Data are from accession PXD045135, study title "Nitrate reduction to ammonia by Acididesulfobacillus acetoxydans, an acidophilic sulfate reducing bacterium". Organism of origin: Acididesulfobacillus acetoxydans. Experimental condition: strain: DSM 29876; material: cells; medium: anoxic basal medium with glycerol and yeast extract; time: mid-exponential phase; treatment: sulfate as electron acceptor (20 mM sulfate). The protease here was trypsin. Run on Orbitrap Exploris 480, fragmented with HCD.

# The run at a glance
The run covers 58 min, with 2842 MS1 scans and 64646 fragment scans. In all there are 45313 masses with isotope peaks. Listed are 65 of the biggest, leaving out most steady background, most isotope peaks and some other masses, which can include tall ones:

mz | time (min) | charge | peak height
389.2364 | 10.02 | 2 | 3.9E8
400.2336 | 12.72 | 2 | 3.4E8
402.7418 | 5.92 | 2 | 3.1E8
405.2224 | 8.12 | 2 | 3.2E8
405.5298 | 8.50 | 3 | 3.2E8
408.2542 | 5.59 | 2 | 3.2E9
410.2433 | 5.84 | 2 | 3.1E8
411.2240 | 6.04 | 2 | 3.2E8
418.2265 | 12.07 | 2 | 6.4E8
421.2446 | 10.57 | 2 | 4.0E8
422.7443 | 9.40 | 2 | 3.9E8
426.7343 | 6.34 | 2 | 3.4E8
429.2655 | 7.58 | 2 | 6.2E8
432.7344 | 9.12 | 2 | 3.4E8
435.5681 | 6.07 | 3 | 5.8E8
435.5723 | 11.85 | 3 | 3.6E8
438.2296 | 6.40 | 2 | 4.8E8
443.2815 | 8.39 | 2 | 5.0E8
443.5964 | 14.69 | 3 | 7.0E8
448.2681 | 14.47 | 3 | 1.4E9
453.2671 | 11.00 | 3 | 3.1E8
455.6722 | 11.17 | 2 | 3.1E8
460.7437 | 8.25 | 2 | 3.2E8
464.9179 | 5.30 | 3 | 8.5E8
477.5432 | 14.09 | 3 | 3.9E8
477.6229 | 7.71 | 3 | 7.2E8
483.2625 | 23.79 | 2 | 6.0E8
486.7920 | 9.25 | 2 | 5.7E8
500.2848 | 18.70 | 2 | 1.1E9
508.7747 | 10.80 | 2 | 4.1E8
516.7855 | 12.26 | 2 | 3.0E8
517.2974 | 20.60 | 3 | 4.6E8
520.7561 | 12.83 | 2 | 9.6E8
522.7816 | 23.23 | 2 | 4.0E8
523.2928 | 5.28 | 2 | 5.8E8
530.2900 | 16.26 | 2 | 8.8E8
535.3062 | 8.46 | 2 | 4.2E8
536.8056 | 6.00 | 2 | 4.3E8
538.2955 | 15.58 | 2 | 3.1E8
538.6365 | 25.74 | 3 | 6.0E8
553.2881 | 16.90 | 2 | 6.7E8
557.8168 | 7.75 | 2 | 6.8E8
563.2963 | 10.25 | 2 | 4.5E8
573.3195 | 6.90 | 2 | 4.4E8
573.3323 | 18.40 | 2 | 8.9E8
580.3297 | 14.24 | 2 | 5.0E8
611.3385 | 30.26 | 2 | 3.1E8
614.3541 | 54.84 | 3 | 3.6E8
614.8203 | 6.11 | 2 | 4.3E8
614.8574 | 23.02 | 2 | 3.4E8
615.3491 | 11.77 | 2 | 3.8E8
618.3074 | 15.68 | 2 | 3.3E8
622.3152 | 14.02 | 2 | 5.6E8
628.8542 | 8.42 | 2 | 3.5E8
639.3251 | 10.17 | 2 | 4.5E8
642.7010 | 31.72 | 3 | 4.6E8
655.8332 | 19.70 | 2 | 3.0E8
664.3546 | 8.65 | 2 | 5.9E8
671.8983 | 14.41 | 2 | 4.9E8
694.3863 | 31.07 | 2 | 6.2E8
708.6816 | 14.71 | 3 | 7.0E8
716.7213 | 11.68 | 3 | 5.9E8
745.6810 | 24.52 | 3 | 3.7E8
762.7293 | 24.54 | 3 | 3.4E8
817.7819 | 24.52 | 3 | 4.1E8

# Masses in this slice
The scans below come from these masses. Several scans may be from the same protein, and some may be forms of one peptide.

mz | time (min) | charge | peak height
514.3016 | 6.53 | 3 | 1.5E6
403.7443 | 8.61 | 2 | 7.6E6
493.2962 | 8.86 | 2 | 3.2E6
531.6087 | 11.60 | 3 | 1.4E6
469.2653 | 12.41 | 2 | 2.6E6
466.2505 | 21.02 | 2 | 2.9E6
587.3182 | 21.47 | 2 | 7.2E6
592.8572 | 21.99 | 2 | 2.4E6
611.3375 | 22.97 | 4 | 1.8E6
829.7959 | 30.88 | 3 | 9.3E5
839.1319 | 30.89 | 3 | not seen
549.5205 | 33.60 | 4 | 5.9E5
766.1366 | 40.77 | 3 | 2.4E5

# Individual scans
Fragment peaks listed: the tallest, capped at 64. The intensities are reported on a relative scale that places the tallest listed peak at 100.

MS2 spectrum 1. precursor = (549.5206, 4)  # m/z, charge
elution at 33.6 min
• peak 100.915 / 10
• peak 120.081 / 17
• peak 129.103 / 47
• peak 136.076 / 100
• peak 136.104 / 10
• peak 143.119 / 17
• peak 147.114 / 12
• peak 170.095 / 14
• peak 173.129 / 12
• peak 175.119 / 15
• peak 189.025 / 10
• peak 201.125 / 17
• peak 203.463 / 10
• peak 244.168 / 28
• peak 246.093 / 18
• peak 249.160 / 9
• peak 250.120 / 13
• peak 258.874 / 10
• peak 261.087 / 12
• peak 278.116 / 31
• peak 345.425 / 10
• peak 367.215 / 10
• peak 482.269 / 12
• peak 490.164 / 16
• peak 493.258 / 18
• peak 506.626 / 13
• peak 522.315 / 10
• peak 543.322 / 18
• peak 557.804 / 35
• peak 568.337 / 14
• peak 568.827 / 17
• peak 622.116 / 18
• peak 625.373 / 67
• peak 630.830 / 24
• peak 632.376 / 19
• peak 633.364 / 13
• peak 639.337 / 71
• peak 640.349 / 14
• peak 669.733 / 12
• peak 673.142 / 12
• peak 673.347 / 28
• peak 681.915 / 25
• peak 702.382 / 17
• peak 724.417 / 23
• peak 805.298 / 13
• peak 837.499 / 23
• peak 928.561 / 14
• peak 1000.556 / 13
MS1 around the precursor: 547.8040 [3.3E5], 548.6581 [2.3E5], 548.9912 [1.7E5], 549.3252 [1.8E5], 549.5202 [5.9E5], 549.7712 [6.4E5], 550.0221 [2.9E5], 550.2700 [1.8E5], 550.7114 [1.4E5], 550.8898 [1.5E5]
Sequence: NMEDIDSIYNYINTHKPK
Assignment confidence: high
Explained peaks: y1 (147.114) | y2 (244.168) | y6 (724.417) | y7 (837.499) | y8 (1000.556) | y9++ (557.804) | y10++ (639.337) | y12+++ (493.258) | b2 (246.093) | b4 (490.164) | b7 (805.298) | y1-H2O (129.103) | y10-NH3++ (630.830) | immonium Y (136.076)

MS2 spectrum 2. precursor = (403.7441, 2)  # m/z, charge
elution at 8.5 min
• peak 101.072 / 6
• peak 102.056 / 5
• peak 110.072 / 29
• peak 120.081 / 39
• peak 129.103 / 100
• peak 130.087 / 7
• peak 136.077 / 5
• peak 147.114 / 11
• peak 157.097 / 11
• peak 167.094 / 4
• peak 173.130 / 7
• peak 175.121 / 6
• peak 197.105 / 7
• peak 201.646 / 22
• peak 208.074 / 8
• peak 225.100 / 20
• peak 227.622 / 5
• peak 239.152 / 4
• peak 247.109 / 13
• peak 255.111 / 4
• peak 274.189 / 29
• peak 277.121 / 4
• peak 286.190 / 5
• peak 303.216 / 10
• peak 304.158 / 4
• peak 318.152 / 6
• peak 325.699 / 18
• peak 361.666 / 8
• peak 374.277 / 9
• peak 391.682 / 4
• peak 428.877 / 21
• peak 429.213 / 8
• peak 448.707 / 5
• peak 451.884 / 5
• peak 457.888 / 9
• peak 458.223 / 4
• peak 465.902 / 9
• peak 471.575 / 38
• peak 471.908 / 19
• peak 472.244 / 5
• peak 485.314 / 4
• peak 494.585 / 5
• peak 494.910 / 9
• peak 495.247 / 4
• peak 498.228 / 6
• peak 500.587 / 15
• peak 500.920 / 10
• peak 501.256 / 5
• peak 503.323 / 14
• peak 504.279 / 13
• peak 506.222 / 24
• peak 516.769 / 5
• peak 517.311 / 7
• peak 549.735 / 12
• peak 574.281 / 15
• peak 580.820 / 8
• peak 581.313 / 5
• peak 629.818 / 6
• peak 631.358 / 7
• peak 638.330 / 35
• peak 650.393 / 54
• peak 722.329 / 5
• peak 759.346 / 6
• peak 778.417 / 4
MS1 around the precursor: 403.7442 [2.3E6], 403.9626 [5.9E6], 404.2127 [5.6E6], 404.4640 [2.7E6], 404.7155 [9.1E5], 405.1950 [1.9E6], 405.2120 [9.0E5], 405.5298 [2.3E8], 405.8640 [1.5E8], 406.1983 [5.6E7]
Sequence: GVFEKVK
Assignment confidence: fairly high
Explained peaks: y1 (147.114) | y3 (374.277) | y4 (503.323) | y5 (650.393) | y5++ (325.699) | b2 (157.097) | y1-NH3 (130.087) | y4-H2O (485.314) | a2 (129.103) | immonium E (102.056) | immonium F (120.081)

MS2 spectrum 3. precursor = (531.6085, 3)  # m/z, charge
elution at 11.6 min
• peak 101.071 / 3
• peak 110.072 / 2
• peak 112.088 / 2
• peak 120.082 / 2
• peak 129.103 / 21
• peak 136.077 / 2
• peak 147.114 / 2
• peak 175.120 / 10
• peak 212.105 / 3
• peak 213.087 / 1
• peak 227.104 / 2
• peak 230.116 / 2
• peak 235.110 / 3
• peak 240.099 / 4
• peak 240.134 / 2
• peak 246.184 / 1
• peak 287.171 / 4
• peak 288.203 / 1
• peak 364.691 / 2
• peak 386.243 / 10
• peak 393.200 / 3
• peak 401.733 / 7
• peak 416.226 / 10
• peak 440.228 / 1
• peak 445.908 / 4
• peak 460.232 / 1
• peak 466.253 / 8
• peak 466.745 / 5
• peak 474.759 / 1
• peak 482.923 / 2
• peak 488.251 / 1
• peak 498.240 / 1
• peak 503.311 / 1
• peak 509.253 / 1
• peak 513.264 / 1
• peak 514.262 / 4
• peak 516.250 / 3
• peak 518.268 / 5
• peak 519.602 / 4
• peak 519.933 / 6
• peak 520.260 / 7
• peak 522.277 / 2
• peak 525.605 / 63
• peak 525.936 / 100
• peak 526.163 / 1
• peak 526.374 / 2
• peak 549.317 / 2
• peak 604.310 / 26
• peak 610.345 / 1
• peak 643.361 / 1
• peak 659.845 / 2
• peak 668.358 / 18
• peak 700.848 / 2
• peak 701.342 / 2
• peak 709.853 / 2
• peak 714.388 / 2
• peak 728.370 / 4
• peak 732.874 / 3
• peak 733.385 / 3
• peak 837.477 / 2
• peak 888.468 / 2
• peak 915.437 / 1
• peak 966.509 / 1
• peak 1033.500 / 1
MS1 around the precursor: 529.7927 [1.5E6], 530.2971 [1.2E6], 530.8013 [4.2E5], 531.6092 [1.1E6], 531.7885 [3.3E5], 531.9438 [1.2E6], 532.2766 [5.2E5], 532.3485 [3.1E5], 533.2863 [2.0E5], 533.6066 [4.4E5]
Sequence: QEKFEEAAITRDR
Assignment confidence: high
Explained peaks: y1 (175.120) | y7++ (401.733) | y8++ (466.253) | y10++ (604.310) | y11++ (668.358) | y11+++ (445.908) | y12++ (732.874) | b12++ (709.853) | y5-NH3 (643.361) | y6-NH3 (714.388) | y11-NH3++ (659.845) | b2-H2O (240.099) | b4-NH3 (516.250) | b12-H2O++ (700.848) | b12-NH3++ (701.342) | a1 (101.071) | a2 (230.116) | p-H2O+++ (525.605) | p-NH3+++ (525.936) | immonium R-NH3 (112.088) | immonium F (120.082)

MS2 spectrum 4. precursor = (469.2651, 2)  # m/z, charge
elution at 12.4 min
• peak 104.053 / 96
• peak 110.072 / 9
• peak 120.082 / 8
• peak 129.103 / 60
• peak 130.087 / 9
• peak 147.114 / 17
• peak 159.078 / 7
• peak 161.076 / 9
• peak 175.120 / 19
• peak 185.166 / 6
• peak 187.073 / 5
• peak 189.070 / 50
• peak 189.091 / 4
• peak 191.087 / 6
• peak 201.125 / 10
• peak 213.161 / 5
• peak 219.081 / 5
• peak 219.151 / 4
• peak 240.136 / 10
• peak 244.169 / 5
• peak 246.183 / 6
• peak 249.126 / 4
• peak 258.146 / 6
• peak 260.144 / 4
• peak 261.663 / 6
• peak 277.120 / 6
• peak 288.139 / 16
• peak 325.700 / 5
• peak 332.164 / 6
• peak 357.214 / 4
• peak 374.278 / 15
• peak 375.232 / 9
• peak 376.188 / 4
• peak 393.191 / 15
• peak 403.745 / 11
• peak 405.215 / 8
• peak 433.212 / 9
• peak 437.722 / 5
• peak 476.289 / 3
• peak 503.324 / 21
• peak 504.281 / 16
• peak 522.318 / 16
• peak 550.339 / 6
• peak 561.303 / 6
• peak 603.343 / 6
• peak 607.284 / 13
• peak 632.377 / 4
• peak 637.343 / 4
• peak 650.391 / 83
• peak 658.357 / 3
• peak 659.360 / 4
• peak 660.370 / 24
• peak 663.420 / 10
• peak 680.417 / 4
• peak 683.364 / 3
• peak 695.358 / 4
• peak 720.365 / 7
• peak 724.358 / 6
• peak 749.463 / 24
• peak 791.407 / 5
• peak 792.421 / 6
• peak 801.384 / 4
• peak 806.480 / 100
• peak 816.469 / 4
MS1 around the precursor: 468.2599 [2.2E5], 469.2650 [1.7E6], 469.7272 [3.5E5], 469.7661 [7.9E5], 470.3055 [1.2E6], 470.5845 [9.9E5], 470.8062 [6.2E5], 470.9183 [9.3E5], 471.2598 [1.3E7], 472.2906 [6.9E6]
Against scan 2, the neutral mass is about 131.04 Da heavier. Recurring here: that scan's y1, y3, y4, y5 and y5++. Shifted by that mass: that scan's b2 to 288.139 (b3 here).
Sequence: MGVFEKVK
Assignment confidence: high
Explained peaks: y1 (147.114) | y2 (246.183) | y3 (374.278) | y4 (503.324) | y5 (650.391) | y5++ (325.700) | y6 (749.463) | y6++ (375.232) | y7 (806.480) | y7++ (403.745) | b2 (189.070) | b3 (288.139) | b7 (791.407) | y1-H2O (129.103) | y1-NH3 (130.087) | y5-H2O (632.377) | a2 (161.076) | a3 (260.144) | internal-EK-H2O (240.136) | internal-FE-CO (249.126) | internal-EK (258.146) | internal-FE (277.120) | internal-EKV (357.214) | internal-VFE (376.188) | internal-FEK (405.215) | internal-GVFE (433.212) | internal-VFEK (504.281) | immonium M (104.053) | immonium F (120.082)

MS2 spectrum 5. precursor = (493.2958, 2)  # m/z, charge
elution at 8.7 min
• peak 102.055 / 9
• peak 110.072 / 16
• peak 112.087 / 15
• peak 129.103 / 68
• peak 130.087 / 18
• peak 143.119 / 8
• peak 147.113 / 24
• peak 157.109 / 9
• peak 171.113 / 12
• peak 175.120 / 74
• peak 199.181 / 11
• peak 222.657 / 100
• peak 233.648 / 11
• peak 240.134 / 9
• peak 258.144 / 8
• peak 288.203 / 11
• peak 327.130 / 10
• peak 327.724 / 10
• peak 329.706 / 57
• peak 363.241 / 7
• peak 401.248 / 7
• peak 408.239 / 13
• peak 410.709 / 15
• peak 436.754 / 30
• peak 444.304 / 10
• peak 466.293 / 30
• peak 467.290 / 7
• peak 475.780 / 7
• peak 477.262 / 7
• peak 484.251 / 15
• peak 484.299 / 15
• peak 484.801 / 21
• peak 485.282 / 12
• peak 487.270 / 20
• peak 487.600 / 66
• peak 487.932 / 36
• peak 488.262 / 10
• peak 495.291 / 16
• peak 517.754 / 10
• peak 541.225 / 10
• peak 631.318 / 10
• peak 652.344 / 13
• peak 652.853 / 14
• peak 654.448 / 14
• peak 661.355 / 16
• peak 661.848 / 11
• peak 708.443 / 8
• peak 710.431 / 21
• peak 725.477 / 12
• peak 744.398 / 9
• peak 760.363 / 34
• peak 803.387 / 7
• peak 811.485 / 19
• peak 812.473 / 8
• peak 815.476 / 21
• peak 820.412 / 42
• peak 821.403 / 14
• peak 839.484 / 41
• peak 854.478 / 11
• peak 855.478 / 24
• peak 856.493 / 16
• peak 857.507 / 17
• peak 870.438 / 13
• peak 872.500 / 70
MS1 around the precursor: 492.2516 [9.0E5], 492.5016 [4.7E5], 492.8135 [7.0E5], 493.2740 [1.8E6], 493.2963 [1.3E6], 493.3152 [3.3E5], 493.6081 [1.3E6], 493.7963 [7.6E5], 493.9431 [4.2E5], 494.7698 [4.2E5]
Sequence: LGGIRVNEK
Assignment confidence: fairly high
Explained peaks: y1 (147.113) | y7 (815.476) | y7++ (408.239) | y8 (872.500) | y8++ (436.754) | b2 (171.113) | b7 (710.431) | b8 (839.484) | y1-H2O (129.103) | y1-NH3 (130.087) | y2-H2O (258.144) | y8-H2O (854.478) | y8-NH3 (855.478) | a2 (143.119) | a8 (811.485) | immonium E (102.055) | immonium R-NH3 (112.087)

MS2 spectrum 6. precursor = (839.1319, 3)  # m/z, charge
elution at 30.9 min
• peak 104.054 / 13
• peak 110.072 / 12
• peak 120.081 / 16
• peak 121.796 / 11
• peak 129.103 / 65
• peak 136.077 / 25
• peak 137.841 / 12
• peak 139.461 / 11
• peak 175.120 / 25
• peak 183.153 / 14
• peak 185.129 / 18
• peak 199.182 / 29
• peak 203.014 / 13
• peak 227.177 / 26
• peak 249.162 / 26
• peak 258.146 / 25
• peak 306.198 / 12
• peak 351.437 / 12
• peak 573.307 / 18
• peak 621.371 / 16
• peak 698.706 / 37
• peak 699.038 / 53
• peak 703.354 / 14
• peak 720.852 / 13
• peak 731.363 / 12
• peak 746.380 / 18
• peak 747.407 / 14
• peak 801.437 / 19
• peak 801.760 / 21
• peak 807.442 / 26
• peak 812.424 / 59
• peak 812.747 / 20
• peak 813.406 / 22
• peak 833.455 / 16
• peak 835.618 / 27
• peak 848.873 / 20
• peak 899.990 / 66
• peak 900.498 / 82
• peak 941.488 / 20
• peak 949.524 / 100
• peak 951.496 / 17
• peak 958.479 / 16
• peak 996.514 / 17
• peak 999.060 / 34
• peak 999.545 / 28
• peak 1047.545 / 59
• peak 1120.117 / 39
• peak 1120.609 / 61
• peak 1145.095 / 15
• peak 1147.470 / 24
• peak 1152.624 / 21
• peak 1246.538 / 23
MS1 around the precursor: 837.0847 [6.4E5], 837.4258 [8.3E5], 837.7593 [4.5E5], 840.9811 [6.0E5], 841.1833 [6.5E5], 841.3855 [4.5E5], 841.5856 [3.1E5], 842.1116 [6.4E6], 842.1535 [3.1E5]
Sequence: LYGGQVVGQTGVDKRIDDLAAAIR
Assignment confidence: fairly high
Explained peaks: y1 (175.120) | y11++ (621.371) | y15++ (807.442) | y17++ (899.990) | y18++ (949.524) | y19++ (999.060) | y22++ (1120.117) | b18++ (951.496) | a2 (249.162) | p-NH3+++ (833.455) | internal-TGV (258.146) | immonium Y (136.077) | y17++ M+1 (900.498) | y22++ M+1 (1120.609)

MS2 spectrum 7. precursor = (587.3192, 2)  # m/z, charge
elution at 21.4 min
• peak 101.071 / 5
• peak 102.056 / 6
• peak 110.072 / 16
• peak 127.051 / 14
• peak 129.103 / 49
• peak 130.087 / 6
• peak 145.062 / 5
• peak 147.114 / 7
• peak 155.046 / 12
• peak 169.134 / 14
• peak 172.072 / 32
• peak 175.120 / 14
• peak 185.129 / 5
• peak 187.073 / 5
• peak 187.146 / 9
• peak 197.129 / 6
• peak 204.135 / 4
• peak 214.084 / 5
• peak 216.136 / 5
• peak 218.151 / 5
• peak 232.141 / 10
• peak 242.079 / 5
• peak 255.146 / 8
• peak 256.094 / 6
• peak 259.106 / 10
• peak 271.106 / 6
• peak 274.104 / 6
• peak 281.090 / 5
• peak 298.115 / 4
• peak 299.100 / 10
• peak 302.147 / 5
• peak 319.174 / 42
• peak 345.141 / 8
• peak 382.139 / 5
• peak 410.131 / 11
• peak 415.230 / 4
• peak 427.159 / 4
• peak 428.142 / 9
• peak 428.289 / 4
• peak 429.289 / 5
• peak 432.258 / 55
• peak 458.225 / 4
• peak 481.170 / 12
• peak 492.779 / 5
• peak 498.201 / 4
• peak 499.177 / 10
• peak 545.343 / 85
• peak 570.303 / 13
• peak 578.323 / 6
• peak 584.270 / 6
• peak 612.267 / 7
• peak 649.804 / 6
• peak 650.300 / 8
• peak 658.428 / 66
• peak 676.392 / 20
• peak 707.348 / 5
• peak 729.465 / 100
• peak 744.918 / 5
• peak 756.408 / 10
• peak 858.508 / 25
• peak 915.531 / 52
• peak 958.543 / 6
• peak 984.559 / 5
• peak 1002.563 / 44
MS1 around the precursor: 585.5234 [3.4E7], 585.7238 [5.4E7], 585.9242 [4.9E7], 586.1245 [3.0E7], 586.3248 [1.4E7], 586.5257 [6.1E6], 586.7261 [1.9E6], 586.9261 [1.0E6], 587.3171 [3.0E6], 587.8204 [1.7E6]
Sequence: GNSGEALLLSGR
Assignment confidence: high
Explained peaks: y1 (175.120) | y2 (232.141) | y3 (319.174) | y4 (432.258) | y5 (545.343) | y6 (658.428) | y7 (729.465) | y8 (858.508) | y9 (915.531) | y10 (1002.563) | b2 (172.072) | b3 (259.106) | y3-NH3 (302.147) | y4-NH3 (415.230) | y10-H2O (984.559) | y10-H2O++ (492.779) | b2-NH3 (155.046) | b3-NH3 (242.079) | b4-H2O (298.115) | b4-NH3 (299.100) | b5-H2O (427.159) | b5-NH3 (428.142) | b6-H2O (498.201) | b6-NH3 (499.177) | b7-NH3 (612.267) | internal-SG-H2O (127.051) | internal-SG (145.062) | internal-AL (185.129) | internal-GE (187.073) | internal-SGE-H2O (256.094) | internal-SGE (274.104) | internal-SGEA (345.141) | immonium E (102.056)

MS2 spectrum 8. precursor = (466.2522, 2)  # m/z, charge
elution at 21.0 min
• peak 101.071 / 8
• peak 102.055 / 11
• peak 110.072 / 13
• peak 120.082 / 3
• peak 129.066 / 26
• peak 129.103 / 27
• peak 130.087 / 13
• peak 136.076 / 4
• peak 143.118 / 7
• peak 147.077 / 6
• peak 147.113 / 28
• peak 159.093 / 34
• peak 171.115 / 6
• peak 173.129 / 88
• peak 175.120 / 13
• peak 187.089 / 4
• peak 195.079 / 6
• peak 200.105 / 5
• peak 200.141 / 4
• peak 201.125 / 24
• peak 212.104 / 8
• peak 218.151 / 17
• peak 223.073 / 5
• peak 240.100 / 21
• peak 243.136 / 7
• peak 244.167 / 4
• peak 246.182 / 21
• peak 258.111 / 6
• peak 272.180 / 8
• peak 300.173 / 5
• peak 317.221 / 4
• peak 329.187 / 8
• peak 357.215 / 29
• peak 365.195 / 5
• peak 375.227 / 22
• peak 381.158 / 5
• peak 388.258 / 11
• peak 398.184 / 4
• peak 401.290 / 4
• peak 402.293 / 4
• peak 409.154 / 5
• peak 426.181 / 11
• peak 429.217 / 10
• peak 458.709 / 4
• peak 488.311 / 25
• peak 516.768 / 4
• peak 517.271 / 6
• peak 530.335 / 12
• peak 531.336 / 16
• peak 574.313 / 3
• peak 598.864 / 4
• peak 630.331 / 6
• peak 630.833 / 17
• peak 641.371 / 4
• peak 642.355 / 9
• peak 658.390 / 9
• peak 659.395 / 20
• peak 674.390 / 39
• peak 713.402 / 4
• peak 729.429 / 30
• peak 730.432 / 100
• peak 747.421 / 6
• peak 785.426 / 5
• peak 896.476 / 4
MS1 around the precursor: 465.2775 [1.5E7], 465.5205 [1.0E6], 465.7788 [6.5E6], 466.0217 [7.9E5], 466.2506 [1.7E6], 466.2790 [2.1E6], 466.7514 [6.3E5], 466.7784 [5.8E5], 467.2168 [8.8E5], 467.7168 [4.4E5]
Sequence: EQWIEVK
Assignment confidence: high
Explained peaks: y1 (147.113) | y2 (246.182) | y3 (375.227) | y4 (488.311) | y5 (674.390) | b2 (258.111) | y1-H2O (129.103) | y1-NH3 (130.087) | y3-H2O (357.215) | y5-NH3++ (329.187) | y6-NH3 (785.426) | b2-H2O (240.100) | b3-H2O (426.181) | a1 (102.055) | internal-WIE (429.217) | immonium Q (101.071) | immonium W (159.093)
Looks chimeric with: SIAQEIIR, charge 2, m/z 465.28; its peaks: y1 (175.120) | b2 (201.125) | y3 (401.290) | y4 (530.335) | y5 (658.390) | y6 (729.429)

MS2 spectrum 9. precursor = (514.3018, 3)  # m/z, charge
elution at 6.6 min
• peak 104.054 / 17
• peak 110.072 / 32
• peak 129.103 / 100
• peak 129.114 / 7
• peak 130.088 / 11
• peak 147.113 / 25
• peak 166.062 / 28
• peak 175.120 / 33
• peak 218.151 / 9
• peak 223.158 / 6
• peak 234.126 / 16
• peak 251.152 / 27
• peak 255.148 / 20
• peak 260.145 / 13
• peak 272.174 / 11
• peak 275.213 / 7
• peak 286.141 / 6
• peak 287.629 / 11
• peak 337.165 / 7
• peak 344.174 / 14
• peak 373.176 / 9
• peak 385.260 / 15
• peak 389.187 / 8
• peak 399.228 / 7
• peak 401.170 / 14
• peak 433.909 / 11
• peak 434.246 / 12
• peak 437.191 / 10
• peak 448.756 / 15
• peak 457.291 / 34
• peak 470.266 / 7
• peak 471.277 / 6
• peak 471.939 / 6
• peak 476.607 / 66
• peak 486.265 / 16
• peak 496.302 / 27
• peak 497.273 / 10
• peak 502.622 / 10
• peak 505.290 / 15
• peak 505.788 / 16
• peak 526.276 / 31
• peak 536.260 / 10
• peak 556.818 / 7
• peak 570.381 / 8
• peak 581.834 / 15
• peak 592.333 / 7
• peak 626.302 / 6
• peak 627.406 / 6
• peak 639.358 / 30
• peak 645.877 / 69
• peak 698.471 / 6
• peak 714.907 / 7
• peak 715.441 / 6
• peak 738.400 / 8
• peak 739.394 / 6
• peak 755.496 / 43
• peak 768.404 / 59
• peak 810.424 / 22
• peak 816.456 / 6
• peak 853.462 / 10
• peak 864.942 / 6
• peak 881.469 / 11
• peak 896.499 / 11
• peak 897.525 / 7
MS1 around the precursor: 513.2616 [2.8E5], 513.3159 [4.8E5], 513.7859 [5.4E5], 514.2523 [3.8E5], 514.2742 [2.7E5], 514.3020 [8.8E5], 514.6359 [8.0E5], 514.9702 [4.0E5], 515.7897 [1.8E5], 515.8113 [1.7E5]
Sequence: IHGGGQHVGKIPGRK
Assignment confidence: high
Explained peaks: y1 (147.113) | y4 (457.291) | y5 (570.381) | y6 (698.471) | y7 (755.496) | y13++ (645.877) | y14+++ (476.607) | b2 (251.152) | b7++ (344.174) | b10++ (486.265) | y1-H2O (129.103) | y1-NH3 (130.088) | b8-H2O (768.404) | a2 (223.158) | immonium H (110.072) | immonium R (129.114)

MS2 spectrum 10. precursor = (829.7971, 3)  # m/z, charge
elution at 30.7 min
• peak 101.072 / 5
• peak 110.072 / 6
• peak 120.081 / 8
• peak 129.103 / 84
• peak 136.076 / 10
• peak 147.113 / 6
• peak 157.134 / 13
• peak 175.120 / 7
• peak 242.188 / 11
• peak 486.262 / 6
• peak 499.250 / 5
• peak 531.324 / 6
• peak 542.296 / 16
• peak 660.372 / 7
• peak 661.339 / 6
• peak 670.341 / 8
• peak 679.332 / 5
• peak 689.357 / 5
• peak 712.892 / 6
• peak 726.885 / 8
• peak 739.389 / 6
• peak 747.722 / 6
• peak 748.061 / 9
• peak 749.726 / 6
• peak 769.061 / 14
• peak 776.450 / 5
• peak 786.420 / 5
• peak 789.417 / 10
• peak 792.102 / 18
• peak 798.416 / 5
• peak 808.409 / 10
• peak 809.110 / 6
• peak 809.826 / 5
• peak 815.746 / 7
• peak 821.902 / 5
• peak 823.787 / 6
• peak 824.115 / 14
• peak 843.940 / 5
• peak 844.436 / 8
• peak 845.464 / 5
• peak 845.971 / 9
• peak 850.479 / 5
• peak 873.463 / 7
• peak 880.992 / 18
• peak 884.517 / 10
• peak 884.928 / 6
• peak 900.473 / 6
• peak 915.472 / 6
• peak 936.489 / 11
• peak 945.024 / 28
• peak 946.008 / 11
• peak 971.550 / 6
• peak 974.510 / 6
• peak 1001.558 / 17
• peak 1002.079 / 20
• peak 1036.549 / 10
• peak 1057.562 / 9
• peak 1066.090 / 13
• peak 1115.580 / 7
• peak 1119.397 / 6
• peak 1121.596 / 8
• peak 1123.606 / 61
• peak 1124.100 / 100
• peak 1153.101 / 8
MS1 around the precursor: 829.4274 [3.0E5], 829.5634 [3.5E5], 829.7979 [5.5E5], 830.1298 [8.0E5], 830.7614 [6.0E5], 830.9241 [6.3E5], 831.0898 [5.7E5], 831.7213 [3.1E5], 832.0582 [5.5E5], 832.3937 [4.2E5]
Sequence: LKDELQALVRQEKFEEAAITR
Assignment confidence: high
Explained peaks: y1 (175.120) | y5 (531.324) | y6 (660.372) | y7 (789.417) | y8 (936.489) | y11++ (661.339) | y12++ (739.389) | y14++ (845.464) | y15++ (880.992) | y16++ (945.024) | y17++ (1001.558) | y18++ (1066.090) | y19++ (1123.606) | y20+++ (792.102) | b2 (242.188) | b4 (486.262) | b13++ (776.450) | y18-NH3++ (1057.562) | p-H2O+++ (823.787) | p-NH3+++ (824.115) | immonium Q (101.072) | immonium F (120.081) | y14++ M+1 (845.971) | y19++ M+1 (1124.100)

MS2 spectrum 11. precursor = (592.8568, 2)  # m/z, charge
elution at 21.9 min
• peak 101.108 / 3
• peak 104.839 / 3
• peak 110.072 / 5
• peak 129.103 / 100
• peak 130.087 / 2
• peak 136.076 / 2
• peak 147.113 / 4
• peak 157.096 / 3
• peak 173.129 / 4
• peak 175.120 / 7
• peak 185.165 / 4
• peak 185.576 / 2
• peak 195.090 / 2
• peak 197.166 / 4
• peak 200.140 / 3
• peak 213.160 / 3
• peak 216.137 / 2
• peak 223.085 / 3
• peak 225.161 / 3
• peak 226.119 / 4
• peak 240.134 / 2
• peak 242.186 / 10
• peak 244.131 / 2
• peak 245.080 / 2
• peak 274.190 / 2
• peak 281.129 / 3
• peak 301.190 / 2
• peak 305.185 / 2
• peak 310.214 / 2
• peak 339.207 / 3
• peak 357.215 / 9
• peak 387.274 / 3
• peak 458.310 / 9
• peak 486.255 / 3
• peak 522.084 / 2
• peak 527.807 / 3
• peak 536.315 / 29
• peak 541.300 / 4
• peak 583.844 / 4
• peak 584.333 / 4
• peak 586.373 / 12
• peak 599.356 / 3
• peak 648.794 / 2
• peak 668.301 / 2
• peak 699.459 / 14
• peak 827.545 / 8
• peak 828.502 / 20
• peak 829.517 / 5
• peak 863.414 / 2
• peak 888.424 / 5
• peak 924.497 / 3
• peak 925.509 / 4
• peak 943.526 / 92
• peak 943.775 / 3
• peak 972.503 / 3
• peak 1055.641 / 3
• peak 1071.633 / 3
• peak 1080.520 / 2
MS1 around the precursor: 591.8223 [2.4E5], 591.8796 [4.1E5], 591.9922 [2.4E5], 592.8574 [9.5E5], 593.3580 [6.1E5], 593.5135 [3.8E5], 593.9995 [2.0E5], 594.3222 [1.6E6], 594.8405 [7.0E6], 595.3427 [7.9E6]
Relative to scan 10, this peptide measures about 1302.67 Da lighter. The peaks in common include that scan's b2, b4 and y1.
Sequence: LKDELQALVR
Assignment confidence: high
Explained peaks: y1 (175.120) | y2 (274.190) | y3 (387.274) | y4 (458.310) | y5 (586.373) | y6 (699.459) | y7 (828.502) | y8 (943.526) | y9 (1071.633) | y9++ (536.315) | b2 (242.186) | b3 (357.215) | b4 (486.255) | y8-H2O (925.509) | y9-NH3++ (527.807) | b2-NH3 (225.161) | b3-H2O (339.207) | p-H2O++ (583.844) | p-NH3++ (584.333) | internal-LV-CO (185.165) | internal-LV (213.160) | internal-KD-CO (216.137) | internal-KD (244.131) | internal-DE (245.080) | immonium K (101.108)

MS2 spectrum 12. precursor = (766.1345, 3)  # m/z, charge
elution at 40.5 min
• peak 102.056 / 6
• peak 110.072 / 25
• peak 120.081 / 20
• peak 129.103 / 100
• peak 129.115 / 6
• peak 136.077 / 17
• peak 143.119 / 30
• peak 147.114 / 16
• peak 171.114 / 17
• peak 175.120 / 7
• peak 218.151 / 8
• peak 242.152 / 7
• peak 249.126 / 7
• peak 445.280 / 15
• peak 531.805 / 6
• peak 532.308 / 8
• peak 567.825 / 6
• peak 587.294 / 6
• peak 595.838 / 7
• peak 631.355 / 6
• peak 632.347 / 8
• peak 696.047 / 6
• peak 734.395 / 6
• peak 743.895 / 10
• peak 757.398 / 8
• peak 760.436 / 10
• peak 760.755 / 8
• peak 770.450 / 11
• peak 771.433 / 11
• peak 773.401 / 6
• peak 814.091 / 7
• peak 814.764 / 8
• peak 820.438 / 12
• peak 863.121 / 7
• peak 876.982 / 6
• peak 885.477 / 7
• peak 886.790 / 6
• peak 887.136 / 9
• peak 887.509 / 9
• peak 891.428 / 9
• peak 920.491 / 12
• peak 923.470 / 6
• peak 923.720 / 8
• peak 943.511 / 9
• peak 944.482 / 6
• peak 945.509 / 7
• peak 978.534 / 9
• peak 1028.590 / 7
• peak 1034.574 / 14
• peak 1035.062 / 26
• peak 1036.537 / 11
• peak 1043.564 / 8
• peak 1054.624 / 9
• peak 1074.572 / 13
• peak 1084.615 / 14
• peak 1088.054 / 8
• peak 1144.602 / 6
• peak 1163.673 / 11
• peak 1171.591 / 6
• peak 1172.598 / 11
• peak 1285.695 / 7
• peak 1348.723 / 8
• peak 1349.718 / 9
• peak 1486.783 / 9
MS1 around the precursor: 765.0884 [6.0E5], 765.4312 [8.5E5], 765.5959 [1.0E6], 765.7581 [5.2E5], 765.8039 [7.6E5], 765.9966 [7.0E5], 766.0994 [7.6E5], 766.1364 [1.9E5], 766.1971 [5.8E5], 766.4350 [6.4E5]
Sequence: KIQTDFLVLALGVKPEVNLAK
Assignment confidence: fairly high
Explained peaks: y1 (147.114) | y2 (218.151) | y4 (445.280) | y7 (770.450) | y10 (1054.624) | y1-H2O (129.103) | immonium E (102.056) | immonium F (120.081)

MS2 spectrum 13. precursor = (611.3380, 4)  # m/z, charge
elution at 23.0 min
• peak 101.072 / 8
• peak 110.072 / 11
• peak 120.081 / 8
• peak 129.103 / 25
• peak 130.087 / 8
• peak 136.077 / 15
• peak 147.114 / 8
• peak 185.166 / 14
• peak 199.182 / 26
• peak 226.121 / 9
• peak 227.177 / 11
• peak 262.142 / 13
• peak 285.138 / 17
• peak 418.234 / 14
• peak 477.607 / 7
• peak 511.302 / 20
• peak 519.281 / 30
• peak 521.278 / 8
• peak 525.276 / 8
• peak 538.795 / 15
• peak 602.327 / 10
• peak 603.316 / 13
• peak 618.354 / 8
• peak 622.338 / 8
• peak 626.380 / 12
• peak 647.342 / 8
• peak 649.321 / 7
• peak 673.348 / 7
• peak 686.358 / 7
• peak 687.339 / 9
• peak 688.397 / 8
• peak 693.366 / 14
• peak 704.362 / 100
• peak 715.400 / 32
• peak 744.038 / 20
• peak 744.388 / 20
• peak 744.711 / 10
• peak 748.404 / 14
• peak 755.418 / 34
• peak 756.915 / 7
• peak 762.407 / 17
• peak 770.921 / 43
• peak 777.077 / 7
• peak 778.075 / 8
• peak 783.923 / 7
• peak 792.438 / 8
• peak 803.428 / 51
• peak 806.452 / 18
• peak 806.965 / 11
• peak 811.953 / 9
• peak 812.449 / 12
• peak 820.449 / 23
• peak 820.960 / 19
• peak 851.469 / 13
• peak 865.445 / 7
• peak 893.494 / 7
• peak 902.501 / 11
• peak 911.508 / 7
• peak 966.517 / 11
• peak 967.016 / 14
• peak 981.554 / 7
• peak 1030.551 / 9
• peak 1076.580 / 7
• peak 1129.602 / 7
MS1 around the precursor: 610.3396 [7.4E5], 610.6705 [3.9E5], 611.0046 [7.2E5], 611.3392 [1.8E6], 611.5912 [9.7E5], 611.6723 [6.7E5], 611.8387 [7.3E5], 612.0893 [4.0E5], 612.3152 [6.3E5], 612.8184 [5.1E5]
Sequence: LLFHPQTGKLYGGQVVGQTGVDK
Assignment confidence: high
Explained peaks: y1 (147.114) | y2 (262.142) | y4 (418.234) | y5 (519.281) | y6 (647.342) | y7 (704.362) | y8 (803.428) | y9 (902.501) | y10 (1030.551) | y19++ (966.517) | y22+++ (777.077) | b2 (227.177) | b4 (511.302) | b14++ (770.921) | b15++ (820.449) | y1-H2O (129.103) | y1-NH3 (130.087) | y7-H2O (686.358) | y7-NH3 (687.339) | b14-NH3++ (762.407) | b15-NH3++ (811.953) | a2 (199.182) | internal-PQ (226.121) | internal-FH (285.138) | immonium Q (101.072) | immonium H (110.072) | immonium F (120.081) | immonium Y (136.077) | b15-NH3++ M+1 (812.449) | y19++ M+1 (967.016)

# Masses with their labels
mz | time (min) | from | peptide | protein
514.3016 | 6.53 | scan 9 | IHGGGQHVGKIPGRK | UvrB/UvrC protein (A0A8S0WW49)
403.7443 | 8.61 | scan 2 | GVFEKVK | acpP
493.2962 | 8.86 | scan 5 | LGGIRVNEK | Coenzyme A disulfide reductase (A0A8S0Y3U5)
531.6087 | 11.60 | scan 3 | QEKFEEAAITRDR | UvrB/UvrC protein (A0A8S0WW49)
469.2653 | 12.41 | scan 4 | MGVFEKVK | acpP
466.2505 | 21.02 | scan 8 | EQWIEVK | Coenzyme A disulfide reductase (A0A8S0Y3U5)
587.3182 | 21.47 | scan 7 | GNSGEALLLSGR | Coenzyme A disulfide reductase (A0A8S0Y3U5)
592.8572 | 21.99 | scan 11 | LKDELQALVR | UvrB/UvrC protein (A0A8S0WW49)
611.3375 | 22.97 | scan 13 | LLFHPQTGKLYGGQVVGQTGVDK | Coenzyme A disulfide reductase (A0A8S0Y3U5)
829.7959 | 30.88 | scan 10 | LKDELQALVRQEKFEEAAITR | UvrB/UvrC protein (A0A8S0WW49)
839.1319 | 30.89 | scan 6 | LYGGQVVGQTGVDKRIDDLAAAIR | Coenzyme A disulfide reductase (A0A8S0Y3U5)
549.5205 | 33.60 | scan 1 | NMEDIDSIYNYINTHKPK | Coenzyme A disulfide reductase (A0A8S0Y3U5)
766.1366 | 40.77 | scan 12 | KIQTDFLVLALGVKPEVNLAK | Coenzyme A disulfide reductase (A0A8S0Y3U5)

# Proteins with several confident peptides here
- Scans 1, 5, 6, 7, 8, 12 and 13: 7 peptides of Coenzyme A disulfide reductase (DEACI_2816, A0A8S0Y3U5). These scans cover residues 90-96, 136-153, 223-255, 264-272 and 381-413 of its 561 residues.
- Scans 2 and 4: 2 peptides of Acyl carrier protein (acpP, A0A8S0XCP7). These scans cover residues 1-8 of its 75 residues.
- Scans 3, 9, 10 and 11: 4 peptides of UvrB/UvrC protein (DEACI_0690, A0A8S0WW49). These scans cover residues 107-121 and 134-156 of its 166 residues.